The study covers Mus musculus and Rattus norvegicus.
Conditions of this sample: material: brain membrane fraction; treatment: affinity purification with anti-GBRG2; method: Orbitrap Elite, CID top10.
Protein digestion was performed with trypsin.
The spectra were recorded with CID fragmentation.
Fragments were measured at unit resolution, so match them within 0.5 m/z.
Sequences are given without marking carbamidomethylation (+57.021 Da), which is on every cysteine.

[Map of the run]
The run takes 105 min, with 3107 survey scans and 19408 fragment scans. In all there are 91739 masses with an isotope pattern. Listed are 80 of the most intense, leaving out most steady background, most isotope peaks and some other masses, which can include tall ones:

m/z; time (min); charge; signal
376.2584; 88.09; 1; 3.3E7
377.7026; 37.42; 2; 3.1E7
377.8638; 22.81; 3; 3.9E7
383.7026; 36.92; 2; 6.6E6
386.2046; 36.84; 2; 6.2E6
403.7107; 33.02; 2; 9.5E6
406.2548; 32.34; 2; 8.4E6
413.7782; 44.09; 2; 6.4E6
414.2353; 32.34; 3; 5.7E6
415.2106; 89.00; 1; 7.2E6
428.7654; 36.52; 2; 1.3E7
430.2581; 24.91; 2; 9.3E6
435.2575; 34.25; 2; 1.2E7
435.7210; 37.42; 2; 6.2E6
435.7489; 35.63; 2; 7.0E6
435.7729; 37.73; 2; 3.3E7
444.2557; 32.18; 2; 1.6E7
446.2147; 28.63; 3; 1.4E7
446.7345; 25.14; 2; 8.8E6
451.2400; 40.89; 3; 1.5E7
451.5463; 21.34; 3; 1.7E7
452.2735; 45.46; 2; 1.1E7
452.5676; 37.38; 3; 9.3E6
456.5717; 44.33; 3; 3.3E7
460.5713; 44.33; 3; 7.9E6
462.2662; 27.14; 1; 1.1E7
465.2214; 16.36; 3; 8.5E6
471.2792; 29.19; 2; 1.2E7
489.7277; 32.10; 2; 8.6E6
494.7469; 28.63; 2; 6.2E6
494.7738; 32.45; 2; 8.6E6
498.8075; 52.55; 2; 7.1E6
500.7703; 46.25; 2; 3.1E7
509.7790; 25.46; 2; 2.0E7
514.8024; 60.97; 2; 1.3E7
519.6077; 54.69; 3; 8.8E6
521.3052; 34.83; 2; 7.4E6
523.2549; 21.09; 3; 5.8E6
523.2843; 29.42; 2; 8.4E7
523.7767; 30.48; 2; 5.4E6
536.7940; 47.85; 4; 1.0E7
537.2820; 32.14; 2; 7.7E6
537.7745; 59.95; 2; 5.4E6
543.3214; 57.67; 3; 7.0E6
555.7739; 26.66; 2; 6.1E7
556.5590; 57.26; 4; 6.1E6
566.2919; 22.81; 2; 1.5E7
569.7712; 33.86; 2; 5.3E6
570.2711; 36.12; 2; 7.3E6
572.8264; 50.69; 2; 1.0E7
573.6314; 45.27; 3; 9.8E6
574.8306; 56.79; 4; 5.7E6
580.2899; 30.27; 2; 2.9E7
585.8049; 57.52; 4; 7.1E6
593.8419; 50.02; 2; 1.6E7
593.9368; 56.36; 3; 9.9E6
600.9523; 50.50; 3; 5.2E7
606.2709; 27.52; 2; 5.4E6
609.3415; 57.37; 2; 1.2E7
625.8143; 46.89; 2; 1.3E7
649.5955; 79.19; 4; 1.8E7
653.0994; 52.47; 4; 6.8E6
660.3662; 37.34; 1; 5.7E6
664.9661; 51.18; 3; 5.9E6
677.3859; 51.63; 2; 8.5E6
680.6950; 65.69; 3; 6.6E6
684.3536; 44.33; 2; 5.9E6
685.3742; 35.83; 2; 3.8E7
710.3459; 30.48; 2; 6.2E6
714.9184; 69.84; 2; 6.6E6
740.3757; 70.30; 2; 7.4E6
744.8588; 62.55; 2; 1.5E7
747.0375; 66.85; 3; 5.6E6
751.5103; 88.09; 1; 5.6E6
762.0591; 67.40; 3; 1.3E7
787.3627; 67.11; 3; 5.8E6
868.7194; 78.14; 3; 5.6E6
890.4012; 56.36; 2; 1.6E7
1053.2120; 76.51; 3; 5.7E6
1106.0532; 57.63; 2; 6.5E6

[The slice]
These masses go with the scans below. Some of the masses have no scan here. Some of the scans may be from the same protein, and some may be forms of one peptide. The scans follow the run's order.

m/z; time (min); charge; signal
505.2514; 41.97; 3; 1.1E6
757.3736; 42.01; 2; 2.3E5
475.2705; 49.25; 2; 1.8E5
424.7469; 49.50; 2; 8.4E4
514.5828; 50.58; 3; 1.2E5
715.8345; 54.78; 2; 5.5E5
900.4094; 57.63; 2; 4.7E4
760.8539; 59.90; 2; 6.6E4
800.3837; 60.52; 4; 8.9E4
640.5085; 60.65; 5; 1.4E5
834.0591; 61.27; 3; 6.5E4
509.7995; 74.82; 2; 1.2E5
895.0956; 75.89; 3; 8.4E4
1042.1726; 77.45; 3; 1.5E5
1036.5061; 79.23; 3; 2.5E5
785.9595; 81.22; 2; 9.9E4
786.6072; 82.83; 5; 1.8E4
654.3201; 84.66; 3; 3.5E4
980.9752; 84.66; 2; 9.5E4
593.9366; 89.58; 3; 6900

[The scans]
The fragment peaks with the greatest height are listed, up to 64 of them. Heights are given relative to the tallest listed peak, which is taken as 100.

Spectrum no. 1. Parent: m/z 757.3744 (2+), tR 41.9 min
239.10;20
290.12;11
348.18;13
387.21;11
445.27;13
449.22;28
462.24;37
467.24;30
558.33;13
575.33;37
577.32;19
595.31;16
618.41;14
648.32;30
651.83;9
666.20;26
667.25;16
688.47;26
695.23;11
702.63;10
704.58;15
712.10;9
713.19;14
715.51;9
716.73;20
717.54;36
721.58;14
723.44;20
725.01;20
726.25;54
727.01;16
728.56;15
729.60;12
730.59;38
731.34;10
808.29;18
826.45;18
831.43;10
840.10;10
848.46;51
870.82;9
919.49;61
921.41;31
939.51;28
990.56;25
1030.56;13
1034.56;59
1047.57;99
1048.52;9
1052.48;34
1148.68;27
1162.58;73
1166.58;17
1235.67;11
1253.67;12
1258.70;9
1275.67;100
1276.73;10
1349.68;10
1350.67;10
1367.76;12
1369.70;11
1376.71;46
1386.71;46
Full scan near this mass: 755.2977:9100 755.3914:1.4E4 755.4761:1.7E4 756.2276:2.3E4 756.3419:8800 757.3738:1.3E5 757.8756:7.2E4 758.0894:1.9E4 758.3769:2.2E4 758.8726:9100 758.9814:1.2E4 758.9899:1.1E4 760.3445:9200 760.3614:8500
Proposed peptide: HTLDGAACLLNSNK
Chance of being right: 99%
From: MOB-like protein phocein (Mob4, Q6PEB6)
Fragment assignments: 239.10 [b2], 348.18 [y3], 445.27 [y4-NH3], 449.22 [b4-H2O], 462.24 [y4], 467.24 [b4], 558.33 [y5-NH3], 575.33 [y5], 577.32 [b6-H2O], 595.31 [b6], 648.32 [b7-H2O], 666.20 [b7], 688.47 [y6], 808.29 [b8-H2O], 826.45 [b8], 831.43 [y7-NH3], 848.46 [y7], 919.49 [y8], 921.41 [b9-H2O], 939.51 [b9], 990.56 [y9], 1030.56 [y10-NH3], 1034.56 [b10-H2O], 1047.57 [y10], 1048.52 [y10 isotope], 1052.48 [b10], 1162.58 [y11], 1166.58 [b11], 1235.67 [b12-H2O], 1253.67 [b12], 1275.67 [y12], 1276.73 [y12 isotope], 1349.68 [b13-H2O], 1367.76 [b13], 1376.71 [y13]

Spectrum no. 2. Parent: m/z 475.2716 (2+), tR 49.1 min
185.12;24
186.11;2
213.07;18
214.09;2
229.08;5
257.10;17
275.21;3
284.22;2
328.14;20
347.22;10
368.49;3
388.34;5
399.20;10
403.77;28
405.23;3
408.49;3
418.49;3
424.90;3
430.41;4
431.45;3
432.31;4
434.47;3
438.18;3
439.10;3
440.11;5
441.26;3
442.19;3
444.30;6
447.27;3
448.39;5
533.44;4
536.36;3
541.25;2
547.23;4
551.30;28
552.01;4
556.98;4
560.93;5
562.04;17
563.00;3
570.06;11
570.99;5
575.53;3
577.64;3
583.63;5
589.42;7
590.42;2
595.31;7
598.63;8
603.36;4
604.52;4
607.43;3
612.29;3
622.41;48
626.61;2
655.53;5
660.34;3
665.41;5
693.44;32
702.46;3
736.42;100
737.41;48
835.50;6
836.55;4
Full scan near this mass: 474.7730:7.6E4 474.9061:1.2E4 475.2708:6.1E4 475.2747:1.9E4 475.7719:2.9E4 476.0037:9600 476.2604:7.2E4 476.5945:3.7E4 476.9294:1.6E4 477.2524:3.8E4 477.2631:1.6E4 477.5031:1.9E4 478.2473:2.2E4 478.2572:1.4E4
Proposed peptide: (+27.99)-DIAAYIKK
Chance of being right: 90%
From: Dynein light chain 2, cytoplasmic (Dynll2, Q9D0M5)
Fragment assignments: 229.08 [a2], 257.10 [b2], 275.21 [y2], 328.14 [b3], 347.22 [y6 2+], 388.34 [y3], 399.20 [b4], 403.77 [y7 2+], 551.30 [y4], 622.41 [y5], 693.44 [y6]

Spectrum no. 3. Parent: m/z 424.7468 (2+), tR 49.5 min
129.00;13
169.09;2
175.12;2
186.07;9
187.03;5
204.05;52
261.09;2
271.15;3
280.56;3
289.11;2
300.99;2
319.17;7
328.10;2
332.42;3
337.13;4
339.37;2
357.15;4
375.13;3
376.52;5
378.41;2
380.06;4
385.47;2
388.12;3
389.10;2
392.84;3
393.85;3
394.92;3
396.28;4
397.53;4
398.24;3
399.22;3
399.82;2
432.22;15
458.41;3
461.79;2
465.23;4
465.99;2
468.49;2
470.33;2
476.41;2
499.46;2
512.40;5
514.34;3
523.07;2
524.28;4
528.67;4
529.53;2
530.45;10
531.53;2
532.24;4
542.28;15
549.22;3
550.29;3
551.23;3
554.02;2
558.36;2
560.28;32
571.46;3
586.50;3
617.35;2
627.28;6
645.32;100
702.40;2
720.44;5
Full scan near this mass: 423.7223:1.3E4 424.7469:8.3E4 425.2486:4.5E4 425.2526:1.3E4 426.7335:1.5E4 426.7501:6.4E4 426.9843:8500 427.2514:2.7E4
Proposed peptide: (+27.99)-FIKIDGK
Chance of being right: 85%
From: Small ribosomal subunit protein eS4 (Rps4x, P62702)
Fragment assignments: 129.00 [y1-H2O], 186.07 [y2-H2O], 204.05 [y2], 261.09 [a2], 271.15 [b2-H2O], 289.11 [b2], 319.17 [y3], 432.22 [y4], 530.45 [b4], 531.53 [b4 isotope], 542.28 [y5-H2O], 560.28 [y5], 627.28 [b5-H2O], 645.32 [b5], 702.40 [b6]

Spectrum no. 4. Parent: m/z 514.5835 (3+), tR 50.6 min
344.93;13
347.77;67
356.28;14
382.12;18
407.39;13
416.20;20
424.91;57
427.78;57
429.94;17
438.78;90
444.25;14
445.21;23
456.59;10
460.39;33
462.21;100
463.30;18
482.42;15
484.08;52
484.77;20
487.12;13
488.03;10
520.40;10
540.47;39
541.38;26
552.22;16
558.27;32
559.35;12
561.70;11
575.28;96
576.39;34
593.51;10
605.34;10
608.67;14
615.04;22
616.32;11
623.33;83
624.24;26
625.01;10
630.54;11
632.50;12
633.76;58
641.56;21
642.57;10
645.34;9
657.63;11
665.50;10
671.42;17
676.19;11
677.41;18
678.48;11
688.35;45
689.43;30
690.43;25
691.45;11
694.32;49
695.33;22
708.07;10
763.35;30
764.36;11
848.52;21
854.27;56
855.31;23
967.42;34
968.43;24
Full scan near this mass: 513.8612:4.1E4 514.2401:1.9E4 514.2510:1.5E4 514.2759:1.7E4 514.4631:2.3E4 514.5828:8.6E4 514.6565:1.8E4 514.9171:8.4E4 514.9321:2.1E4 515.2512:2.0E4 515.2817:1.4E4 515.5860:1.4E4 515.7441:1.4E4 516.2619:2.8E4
Relative to scan 1, this peptide measures about 27.99 Da heavier. Recurring here: that scan's y4, y5 and y6. Moved by the same mass: scan 1's b6 to 623.33, b7 to 694.32, b8 to 854.27, b9 to 967.42.
Proposed peptide: (+27.99)-HTLDGAACLLNSNK
Chance of being right: 55%
Close rivals: HT(+27.99)LDGAACLLNSNK (20%)
The peaks do not settle the modification site.
From: MOB-like protein phocein (Mob4, Q6PEB6), if the peptide is right
Fragment assignments (best match): 347.77 [b7 2+], 424.91 [y7 2+], 427.78 [b8 2+], 445.21 [y4-NH3], 460.39 [y8 2+], 462.21 [y4], 463.30 [y4 isotope], 484.08 [b9 2+], 552.22 [b5], 575.28 [y5], 576.39 [y5 isotope], 623.33 [b6], 624.24 [b6 isotope], 641.56 [b12 2+], 688.35 [y6], 694.32 [b7], 695.33 [b7 isotope], 854.27 [b8], 855.31 [b8 isotope], 967.42 [b9], 968.43 [b9 isotope]

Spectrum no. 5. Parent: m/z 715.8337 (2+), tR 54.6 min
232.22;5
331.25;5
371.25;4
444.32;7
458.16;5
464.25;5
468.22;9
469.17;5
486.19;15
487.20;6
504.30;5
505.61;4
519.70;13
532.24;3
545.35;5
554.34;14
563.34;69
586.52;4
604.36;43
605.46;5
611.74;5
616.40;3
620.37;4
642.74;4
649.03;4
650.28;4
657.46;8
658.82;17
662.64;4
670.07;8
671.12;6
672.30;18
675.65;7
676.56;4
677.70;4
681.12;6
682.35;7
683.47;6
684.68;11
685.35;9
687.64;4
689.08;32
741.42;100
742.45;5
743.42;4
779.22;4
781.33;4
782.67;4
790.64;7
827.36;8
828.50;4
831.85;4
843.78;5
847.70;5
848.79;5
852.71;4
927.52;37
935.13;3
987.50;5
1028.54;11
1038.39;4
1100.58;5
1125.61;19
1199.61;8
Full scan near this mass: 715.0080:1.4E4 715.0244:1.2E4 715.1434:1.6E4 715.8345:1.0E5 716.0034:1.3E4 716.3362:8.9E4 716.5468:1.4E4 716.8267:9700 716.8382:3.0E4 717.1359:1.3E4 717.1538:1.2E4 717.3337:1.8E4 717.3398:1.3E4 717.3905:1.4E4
Proposed peptide: (+27.99)-YNPTWHCIVGR
Chance of being right: 90%
From: Dynein light chain 2, cytoplasmic (Dynll2, Q9D0M5) (or a close relative)
Fragment assignments: 232.22 [y2], 331.25 [y3], 371.25 [y6 2+], 444.32 [y4], 464.25 [y7 2+], 486.19 [b4-H2O], 504.30 [b4], 554.34 [y9-H2O 2+], 563.34 [y9 2+], 604.36 [y5], 605.46 [y5 isotope], 672.30 [b5-H2O], 741.42 [y6], 742.45 [y6 isotope], 827.36 [b6], 828.50 [b6 isotope], 927.52 [y7], 987.50 [b7], 1028.54 [y8], 1100.58 [b8], 1125.61 [y9], 1199.61 [b9]

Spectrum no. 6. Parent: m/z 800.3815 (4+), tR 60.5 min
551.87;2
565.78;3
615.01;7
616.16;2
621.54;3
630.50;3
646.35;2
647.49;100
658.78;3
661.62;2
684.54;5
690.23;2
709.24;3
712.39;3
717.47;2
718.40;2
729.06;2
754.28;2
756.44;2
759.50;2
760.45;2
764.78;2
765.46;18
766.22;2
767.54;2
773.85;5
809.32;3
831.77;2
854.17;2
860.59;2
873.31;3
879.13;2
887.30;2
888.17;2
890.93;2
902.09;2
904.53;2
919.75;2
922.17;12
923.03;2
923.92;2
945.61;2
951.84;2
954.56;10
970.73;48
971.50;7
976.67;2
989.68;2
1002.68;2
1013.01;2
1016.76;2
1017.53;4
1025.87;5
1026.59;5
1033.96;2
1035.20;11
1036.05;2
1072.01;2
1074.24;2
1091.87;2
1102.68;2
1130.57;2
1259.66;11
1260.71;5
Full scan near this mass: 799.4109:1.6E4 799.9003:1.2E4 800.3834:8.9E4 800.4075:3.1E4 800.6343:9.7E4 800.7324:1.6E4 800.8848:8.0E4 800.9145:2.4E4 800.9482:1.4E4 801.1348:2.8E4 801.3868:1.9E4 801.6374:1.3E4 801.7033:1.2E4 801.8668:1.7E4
Proposed peptide: ADCSNIDKILEPPEGQDEGVWKYEHLR
Chance of being right: 90%
From: MOB-like protein phocein (Mob4, Q6PEB6)
Fragment assignments: 647.49 [y16 3+], 717.47 [y5], 922.17 [y15 2+], 970.73 [y16 2+], 1017.53 [b9], 1035.20 [y17 2+ or b19 2+], 1259.66 [b11], 1260.71 [b11 isotope]

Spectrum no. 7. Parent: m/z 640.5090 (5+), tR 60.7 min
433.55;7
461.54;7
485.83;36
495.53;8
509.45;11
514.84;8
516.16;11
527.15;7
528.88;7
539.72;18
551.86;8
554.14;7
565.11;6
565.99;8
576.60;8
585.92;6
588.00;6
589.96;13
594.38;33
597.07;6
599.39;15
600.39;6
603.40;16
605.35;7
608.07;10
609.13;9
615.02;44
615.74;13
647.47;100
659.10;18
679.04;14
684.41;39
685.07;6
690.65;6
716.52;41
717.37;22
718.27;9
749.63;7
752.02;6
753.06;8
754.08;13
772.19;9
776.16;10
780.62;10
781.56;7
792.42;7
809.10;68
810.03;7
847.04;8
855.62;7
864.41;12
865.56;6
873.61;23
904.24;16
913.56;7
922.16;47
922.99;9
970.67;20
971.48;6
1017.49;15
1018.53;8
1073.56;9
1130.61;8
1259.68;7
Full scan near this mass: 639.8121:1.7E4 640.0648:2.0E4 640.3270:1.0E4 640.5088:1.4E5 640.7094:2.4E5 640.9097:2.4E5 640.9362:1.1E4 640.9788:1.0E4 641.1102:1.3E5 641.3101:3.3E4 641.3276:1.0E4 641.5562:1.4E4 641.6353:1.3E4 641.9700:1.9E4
Same neutral mass as scan 6, in a different charge state and at about the same time. Shared peaks include scan 6's b9, b11, y15 2+, y16 2+ and y16 3+.
Proposed peptide: ADCSNIDKILEPPEGQDEGVWKYEHLR
Chance of being right: 99%
From: MOB-like protein phocein (Mob4, Q6PEB6)
Fragment assignments: 509.45 [b9 2+], 539.72 [y13 3+], 554.14 [y4], 594.38 [y9 2+], 615.02 [y15 3+], 647.47 [y16 3+], 659.10 [y10 2+], 679.04 [b12 2+], 716.52 [y11 2+], 776.16 [b7], 780.62 [y12 2+], 809.10 [y13 2+], 847.04 [y21 3+], 864.41 [y14-H2O 2+], 873.61 [y14 2+], 904.24 [b8], 922.16 [y15 2+], 970.67 [y16 2+], 1017.49 [b9], 1018.53 [b9 isotope], 1259.68 [b11]

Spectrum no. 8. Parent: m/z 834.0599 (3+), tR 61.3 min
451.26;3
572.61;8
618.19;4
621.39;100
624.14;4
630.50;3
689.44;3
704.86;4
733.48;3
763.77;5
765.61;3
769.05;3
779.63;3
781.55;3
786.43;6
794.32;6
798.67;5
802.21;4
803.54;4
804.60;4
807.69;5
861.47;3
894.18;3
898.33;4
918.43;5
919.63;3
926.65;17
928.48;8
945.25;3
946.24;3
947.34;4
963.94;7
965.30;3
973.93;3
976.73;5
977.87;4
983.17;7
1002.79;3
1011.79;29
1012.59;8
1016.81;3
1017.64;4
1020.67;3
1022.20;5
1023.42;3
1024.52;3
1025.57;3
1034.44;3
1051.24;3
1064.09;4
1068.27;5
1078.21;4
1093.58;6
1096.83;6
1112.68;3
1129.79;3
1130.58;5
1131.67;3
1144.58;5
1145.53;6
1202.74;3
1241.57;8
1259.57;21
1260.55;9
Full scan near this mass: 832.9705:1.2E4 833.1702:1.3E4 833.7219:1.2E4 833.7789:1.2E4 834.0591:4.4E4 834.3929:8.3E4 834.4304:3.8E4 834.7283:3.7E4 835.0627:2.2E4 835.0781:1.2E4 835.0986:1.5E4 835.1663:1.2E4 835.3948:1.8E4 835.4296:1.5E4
Proposed peptide: ADCSNIDKILEPPEGQDEGVWK
Chance of being right: 99%
From: MOB-like protein phocein (Mob4, Q6PEB6)
Fragment assignments: 621.39 [y11 2+], 861.47 [y7], 918.43 [y8], 1130.58 [b10], 1131.67 [b10 isotope], 1144.58 [y10], 1241.57 [y11], 1259.57 [b11], 1260.55 [b11 isotope]

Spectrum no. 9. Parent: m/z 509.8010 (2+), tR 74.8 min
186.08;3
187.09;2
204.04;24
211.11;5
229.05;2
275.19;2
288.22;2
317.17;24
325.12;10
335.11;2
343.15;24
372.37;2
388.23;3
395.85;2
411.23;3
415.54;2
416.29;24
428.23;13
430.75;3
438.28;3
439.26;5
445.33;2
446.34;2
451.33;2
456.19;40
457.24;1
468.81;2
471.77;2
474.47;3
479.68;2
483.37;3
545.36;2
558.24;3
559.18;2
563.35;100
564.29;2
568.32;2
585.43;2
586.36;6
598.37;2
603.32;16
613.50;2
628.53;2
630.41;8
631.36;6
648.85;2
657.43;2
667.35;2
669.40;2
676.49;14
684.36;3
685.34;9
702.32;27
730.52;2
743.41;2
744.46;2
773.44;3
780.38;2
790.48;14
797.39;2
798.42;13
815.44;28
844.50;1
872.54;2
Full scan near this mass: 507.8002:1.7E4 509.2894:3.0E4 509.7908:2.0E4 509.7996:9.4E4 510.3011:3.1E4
Proposed peptide: (+27.99)-LSNIFVIGK
Chance of being right: 85%
From: Small ribosomal subunit protein eS4 (Rps4x, P62702)
Fragment assignments: 186.08 [y2-H2O], 204.04 [y2], 211.11 [b2-H2O], 229.05 [b2], 317.17 [y3], 325.12 [b3-H2O], 343.15 [b3], 395.85 [y7 2+], 416.29 [y4], 428.23 [a4], 438.28 [b4-H2O], 456.19 [b4], 457.24 [b4 isotope], 563.35 [y5], 564.29 [y5 isotope], 586.36 [b5-NH3], 603.32 [b5], 676.49 [y6], 684.36 [b6-H2O], 685.34 [b6-NH3], 702.32 [b6], 773.44 [y7-NH3], 790.48 [y7], 798.42 [b7-NH3], 815.44 [b7], 872.54 [b8]

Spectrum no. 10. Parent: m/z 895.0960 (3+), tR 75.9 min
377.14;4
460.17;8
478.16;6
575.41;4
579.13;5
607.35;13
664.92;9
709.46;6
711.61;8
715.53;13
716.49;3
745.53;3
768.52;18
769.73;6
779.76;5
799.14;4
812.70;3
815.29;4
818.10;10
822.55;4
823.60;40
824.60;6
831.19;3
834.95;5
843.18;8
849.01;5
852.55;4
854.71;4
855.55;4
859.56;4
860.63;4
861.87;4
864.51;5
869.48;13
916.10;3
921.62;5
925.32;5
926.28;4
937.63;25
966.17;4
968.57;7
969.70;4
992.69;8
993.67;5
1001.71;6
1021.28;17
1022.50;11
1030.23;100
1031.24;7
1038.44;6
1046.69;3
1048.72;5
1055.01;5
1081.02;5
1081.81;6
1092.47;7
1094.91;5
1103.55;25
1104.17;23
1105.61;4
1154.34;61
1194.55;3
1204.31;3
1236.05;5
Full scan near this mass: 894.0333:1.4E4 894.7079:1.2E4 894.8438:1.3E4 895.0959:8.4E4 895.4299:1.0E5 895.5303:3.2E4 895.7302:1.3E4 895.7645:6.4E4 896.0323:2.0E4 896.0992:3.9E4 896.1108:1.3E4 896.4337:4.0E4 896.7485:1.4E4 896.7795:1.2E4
Proposed peptide: (+27.99)-GAGYTFGQDISETFNHANGLTLVSR
Chance of being right: 85%
From: Serine/threonine-protein phosphatase 2A catalytic subunit alpha isoform (Ppp2ca, P63330) (or a close relative)
Fragment assignments: 377.14 [b4], 460.17 [b5-H2O], 478.16 [b5], 575.41 [y5], 607.35 [b6-H2O], 664.92 [y12 2+], 715.53 [y13 2+], 745.53 [y7], 823.60 [y15 2+], 843.18 [y23 3+], 859.56 [y8], 925.32 [b9], 926.28 [b9 isotope], 937.63 [y17 2+], 1001.71 [y18 2+], 1021.28 [y19-H2O 2+ or b10-NH3], 1030.23 [y19 2+], 1038.44 [b10], 1055.01 [b20 2+], 1103.55 [y20 2+], 1105.61 [b21 2+], 1154.34 [y21 2+]

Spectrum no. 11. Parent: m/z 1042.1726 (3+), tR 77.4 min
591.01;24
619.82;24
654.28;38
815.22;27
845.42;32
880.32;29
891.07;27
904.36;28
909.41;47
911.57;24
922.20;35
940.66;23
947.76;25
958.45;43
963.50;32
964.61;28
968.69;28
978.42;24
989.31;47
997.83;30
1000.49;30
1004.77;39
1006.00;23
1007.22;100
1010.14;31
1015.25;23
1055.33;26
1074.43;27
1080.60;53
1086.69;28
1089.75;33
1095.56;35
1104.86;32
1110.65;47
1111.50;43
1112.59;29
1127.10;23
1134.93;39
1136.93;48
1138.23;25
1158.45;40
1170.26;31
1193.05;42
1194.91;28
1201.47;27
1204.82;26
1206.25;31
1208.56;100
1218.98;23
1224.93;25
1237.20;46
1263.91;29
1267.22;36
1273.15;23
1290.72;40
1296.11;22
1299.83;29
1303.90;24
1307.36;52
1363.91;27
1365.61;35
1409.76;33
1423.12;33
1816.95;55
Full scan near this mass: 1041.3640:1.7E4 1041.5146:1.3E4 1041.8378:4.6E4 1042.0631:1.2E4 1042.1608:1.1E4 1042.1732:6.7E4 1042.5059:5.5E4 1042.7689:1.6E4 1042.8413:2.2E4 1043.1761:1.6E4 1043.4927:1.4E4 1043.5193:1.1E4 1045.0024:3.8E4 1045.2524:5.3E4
Proposed peptide: YNLM(+15.99)SKDNLIVPILEEEVQNSVSGESEA at M+1
Chance of being right: 90%
From: MOB-like protein phocein (Mob4, Q6PEB6)
Fragment assignments: 654.28 [b11 2+], 880.32 [b15 2+], 1000.49 [b17-H2O 2+], 1007.22 [y10], 1095.56 [b9], 1208.56 [b10], 1273.15 [b22 2+], 1409.76 [b25 2+], 1816.95 [y17]

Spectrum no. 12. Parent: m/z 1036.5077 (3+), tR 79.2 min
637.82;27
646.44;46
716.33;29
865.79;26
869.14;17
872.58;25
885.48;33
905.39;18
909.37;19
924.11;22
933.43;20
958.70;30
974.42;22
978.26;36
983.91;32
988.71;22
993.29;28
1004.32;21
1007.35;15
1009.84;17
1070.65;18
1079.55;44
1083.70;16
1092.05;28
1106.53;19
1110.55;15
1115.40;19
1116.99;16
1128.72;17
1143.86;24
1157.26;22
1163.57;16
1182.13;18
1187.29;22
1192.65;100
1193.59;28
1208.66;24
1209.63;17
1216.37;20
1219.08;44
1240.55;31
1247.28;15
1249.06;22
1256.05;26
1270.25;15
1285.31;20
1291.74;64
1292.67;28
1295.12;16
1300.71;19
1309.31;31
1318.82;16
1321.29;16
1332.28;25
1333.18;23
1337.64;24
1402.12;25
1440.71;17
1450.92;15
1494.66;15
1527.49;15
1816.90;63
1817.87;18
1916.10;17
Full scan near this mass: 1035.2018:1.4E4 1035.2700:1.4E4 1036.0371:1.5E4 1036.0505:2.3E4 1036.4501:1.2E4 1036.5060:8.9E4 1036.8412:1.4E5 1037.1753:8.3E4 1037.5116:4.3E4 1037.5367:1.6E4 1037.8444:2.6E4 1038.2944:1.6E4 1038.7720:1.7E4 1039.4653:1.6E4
Proposed peptide: YNLMSKDNLIVPILEEEVQNSVSGESEA
Chance of being right: 90%
From: MOB-like protein phocein (Mob4, Q6PEB6)
Fragment assignments: 646.44 [b11 2+], 872.58 [b15 2+], 1007.35 [y10], 1079.55 [b9], 1106.53 [y11], 1115.40 [b19 2+], 1192.65 [b10], 1193.59 [b10 isotope], 1291.74 [b11], 1292.67 [b11 isotope], 1337.64 [b24 2+], 1402.12 [b25 2+], 1816.90 [y17], 1817.87 [y17 isotope], 1916.10 [y18]

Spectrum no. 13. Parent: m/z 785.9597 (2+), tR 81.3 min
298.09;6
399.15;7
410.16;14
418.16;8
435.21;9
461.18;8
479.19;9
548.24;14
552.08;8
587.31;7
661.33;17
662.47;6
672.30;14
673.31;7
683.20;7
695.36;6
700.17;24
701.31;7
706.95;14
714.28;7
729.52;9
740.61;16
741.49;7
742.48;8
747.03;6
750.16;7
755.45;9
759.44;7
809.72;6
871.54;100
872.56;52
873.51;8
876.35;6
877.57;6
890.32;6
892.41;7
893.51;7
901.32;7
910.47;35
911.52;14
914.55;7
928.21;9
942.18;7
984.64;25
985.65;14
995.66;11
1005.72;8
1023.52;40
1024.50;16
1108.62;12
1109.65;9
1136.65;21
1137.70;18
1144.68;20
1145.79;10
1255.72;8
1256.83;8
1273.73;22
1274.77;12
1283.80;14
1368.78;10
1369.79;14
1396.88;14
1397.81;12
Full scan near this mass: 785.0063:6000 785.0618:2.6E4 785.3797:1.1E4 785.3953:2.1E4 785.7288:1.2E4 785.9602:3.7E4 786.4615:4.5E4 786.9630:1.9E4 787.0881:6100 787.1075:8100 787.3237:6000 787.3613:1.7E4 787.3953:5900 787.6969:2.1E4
Proposed peptide: (+27.99)-LRECLPLIIFLR
Chance of being right: 80%
From: Small ribosomal subunit protein eS4 (Rps4x, P62702), if the peptide is right
Fragment assignments: 298.09 [b2], 410.16 [b3-NH3], 418.16 [y3-NH3], 435.21 [y3], 548.24 [y4], 587.31 [b4], 661.33 [y5], 662.47 [y5 isotope], 672.30 [a5], 683.20 [b5-NH3], 871.54 [y7], 872.56 [y7 isotope], 892.41 [b7-H2O], 893.51 [b7-NH3], 910.47 [b7], 911.52 [b7 isotope], 984.64 [y8], 985.65 [y8 isotope], 1023.52 [b8], 1024.50 [b8 isotope], 1108.62 [a9], 1136.65 [b9], 1137.70 [b9 isotope], 1144.68 [y9], 1145.79 [y9 isotope], 1255.72 [y10-H2O or a10], 1273.73 [y10], 1274.77 [y10 isotope], 1283.80 [b10], 1368.78 [a11], 1396.88 [b11], 1397.81 [b11 isotope]

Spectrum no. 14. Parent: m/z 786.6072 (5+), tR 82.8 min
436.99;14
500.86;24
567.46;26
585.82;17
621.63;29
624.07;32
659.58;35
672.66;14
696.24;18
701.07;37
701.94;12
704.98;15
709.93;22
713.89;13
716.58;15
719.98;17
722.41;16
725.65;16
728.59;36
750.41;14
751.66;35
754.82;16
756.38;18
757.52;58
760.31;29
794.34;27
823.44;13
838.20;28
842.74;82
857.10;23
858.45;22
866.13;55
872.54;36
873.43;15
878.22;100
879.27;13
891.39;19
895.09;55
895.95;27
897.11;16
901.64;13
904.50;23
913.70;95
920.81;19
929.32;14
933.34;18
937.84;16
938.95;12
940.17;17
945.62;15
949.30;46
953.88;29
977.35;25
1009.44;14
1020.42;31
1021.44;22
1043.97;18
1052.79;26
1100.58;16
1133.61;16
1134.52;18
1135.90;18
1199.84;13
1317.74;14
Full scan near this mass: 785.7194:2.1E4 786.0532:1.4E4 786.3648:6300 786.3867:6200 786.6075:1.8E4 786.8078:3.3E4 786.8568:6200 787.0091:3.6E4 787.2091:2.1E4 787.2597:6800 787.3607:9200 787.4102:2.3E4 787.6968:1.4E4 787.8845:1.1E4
Proposed peptide: (-17.03)-QVHDEEVAELLATLQASSQAAAEVDVAVAKPDLTSALR
Chance of being right: 99%
From: Alpha-internexin (Ina, P46660)
Fragment assignments: 436.99 [y8 2+], 500.86 [y9 2+], 567.46 [b10 2+], 624.07 [b11 2+], 659.58 [b12 2+], 704.98 [y21 3+], 709.93 [b13 2+], 728.59 [y14 2+], 842.74 [y16 2+], 866.13 [b16 2+], 872.54 [y8], 873.43 [y8 isotope], 878.22 [y17 2+], 891.39 [b8], 913.70 [y18 2+], 949.30 [y19 2+], 1020.42 [b9], 1021.44 [b9 isotope], 1052.79 [b20 2+], 1100.58 [y22 2+], 1133.61 [b10], 1135.90 [y23 2+], 1199.84 [y24 2+], 1317.74 [b12]

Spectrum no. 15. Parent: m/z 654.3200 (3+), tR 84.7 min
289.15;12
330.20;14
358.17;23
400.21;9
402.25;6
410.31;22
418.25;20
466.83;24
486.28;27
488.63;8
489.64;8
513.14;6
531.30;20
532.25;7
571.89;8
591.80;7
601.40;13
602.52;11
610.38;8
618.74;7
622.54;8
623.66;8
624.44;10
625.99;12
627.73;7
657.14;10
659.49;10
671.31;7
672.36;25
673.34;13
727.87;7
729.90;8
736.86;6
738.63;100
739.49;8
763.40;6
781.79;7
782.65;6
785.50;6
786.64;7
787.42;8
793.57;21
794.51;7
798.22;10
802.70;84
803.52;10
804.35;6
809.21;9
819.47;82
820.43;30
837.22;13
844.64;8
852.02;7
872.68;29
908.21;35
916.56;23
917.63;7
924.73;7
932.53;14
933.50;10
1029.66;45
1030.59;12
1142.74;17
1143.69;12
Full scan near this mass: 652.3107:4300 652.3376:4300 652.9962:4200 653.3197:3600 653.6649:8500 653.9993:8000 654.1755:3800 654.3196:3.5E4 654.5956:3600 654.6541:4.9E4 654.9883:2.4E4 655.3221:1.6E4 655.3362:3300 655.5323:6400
Proposed peptide: (-17.03)-QFVQWDELLCQLEAAK
Chance of being right: 99%
From: Dynactin subunit 3 (Dctn3, Q9Z0Y1)
Fragment assignments: 289.15 [y3], 330.20 [a3 or y6 2+], 358.17 [b3], 400.21 [y4-H2O], 410.31 [y7 2+], 418.25 [y4], 466.83 [y8 2+], 486.28 [b4], 531.30 [y5], 532.25 [y5 isotope], 571.89 [b9 2+], 659.49 [y6], 672.36 [b5], 673.34 [b5 isotope], 738.63 [y12 2+], 763.40 [b12-H2O 2+], 787.42 [b6], 793.57 [y13-H2O 2+], 802.70 [y13 2+], 819.47 [y7], 820.43 [y7 isotope], 837.22 [b13 2+], 852.02 [y14 2+], 872.68 [b14 2+], 908.21 [b15 2+], 916.56 [b7 or y15-H2O 2+], 932.53 [y8], 933.50 [y8 isotope], 1029.66 [b8], 1030.59 [b8 isotope]

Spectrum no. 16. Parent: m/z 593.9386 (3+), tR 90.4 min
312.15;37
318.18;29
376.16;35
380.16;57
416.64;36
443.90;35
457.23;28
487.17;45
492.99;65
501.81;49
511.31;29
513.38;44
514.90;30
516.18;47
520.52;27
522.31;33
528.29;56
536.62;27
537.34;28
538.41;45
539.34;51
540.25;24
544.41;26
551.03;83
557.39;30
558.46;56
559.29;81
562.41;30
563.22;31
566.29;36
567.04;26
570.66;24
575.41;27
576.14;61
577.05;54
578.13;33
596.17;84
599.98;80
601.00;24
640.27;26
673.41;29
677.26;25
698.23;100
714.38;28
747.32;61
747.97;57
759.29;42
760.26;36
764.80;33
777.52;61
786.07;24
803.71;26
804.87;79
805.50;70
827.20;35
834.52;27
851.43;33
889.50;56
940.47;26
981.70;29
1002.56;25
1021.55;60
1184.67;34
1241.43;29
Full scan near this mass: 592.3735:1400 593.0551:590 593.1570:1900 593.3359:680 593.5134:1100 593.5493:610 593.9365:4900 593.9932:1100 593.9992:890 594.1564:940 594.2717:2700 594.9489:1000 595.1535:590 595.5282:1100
Proposed peptide: LISWYDNEYGYSNR
Chance of being right: 90%
From: Glyceraldehyde-3-phosphate dehydrogenase (Gapdh, P16858)
Fragment assignments: 376.16 [y3], 501.81 [y8 2+], 511.31 [b8 2+], 539.34 [y4], 540.25 [y4 isotope], 559.29 [y9 2+], 596.17 [y5], 759.29 [y6], 777.52 [y12 2+], 803.71 [b13 2+], 1002.56 [y8], 1021.55 [b8], 1184.67 [b9], 1241.43 [b10]

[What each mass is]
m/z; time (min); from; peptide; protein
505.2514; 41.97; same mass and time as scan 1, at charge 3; HTLDGAACLLNSNK; Mob4
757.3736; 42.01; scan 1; HTLDGAACLLNSNK; Mob4
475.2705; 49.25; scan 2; (+27.99)-DIAAYIKK; Dynll2
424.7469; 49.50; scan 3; (+27.99)-FIKIDGK; Rps4x
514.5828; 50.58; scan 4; (+27.99)-HTLDGAACLLNSNK (uncertain); Mob4, if the peptide is right
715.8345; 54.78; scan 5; (+27.99)-YNPTWHCIVGR; Dynll2 (or a close relative)
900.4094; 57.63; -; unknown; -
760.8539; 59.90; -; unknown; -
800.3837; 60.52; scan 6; ADCSNIDKILEPPEGQDEGVWKYEHLR; Mob4
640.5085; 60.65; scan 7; ADCSNIDKILEPPEGQDEGVWKYEHLR; Mob4
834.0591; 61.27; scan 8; ADCSNIDKILEPPEGQDEGVWK; Mob4
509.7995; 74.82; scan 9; (+27.99)-LSNIFVIGK; Rps4x
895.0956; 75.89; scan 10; (+27.99)-GAGYTFGQDISETFNHANGLTLVSR; Ppp2ca (or a close relative)
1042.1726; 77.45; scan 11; YNLM(+15.99)SKDNLIVPILEEEVQNSVSGESEA at M+1; Mob4
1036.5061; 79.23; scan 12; YNLMSKDNLIVPILEEEVQNSVSGESEA; Mob4
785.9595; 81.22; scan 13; (+27.99)-LRECLPLIIFLR (uncertain); Rps4x, if the peptide is right
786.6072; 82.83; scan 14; (-17.03)-QVHDEEVAELLATLQASSQAAAEVDVAVAKPDLTSALR; Ina
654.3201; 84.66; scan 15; (-17.03)-QFVQWDELLCQLEAAK; Dctn3
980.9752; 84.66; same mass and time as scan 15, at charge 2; (-17.03)-QFVQWDELLCQLEAAK; Dctn3
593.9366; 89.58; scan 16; LISWYDNEYGYSNR; Gapdh

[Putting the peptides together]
- Scans 1, 6, 7, 8, 11 and 12: 4 peptides of MOB-like protein phocein (Mob4, Q6PEB6). These scans cover residues 49-75, 127-140 and 198-225 of its 225 residues. Scan 4 may belong here too.
- Scans 2 and 5: 2 peptides of Dynein light chain 2, cytoplasmic (Dynll2, Q9D0M5). These scans cover residues 37-44 and 50-60 of its 89 residues. 1 of the peptides could also come from a close relative.
- Scans 3 and 9: 2 peptides of Small ribosomal subunit protein eS4 (Rps4x, P62702). These scans cover residues 69-75 and 222-230 of its 263 residues. Scan 13 may belong here too.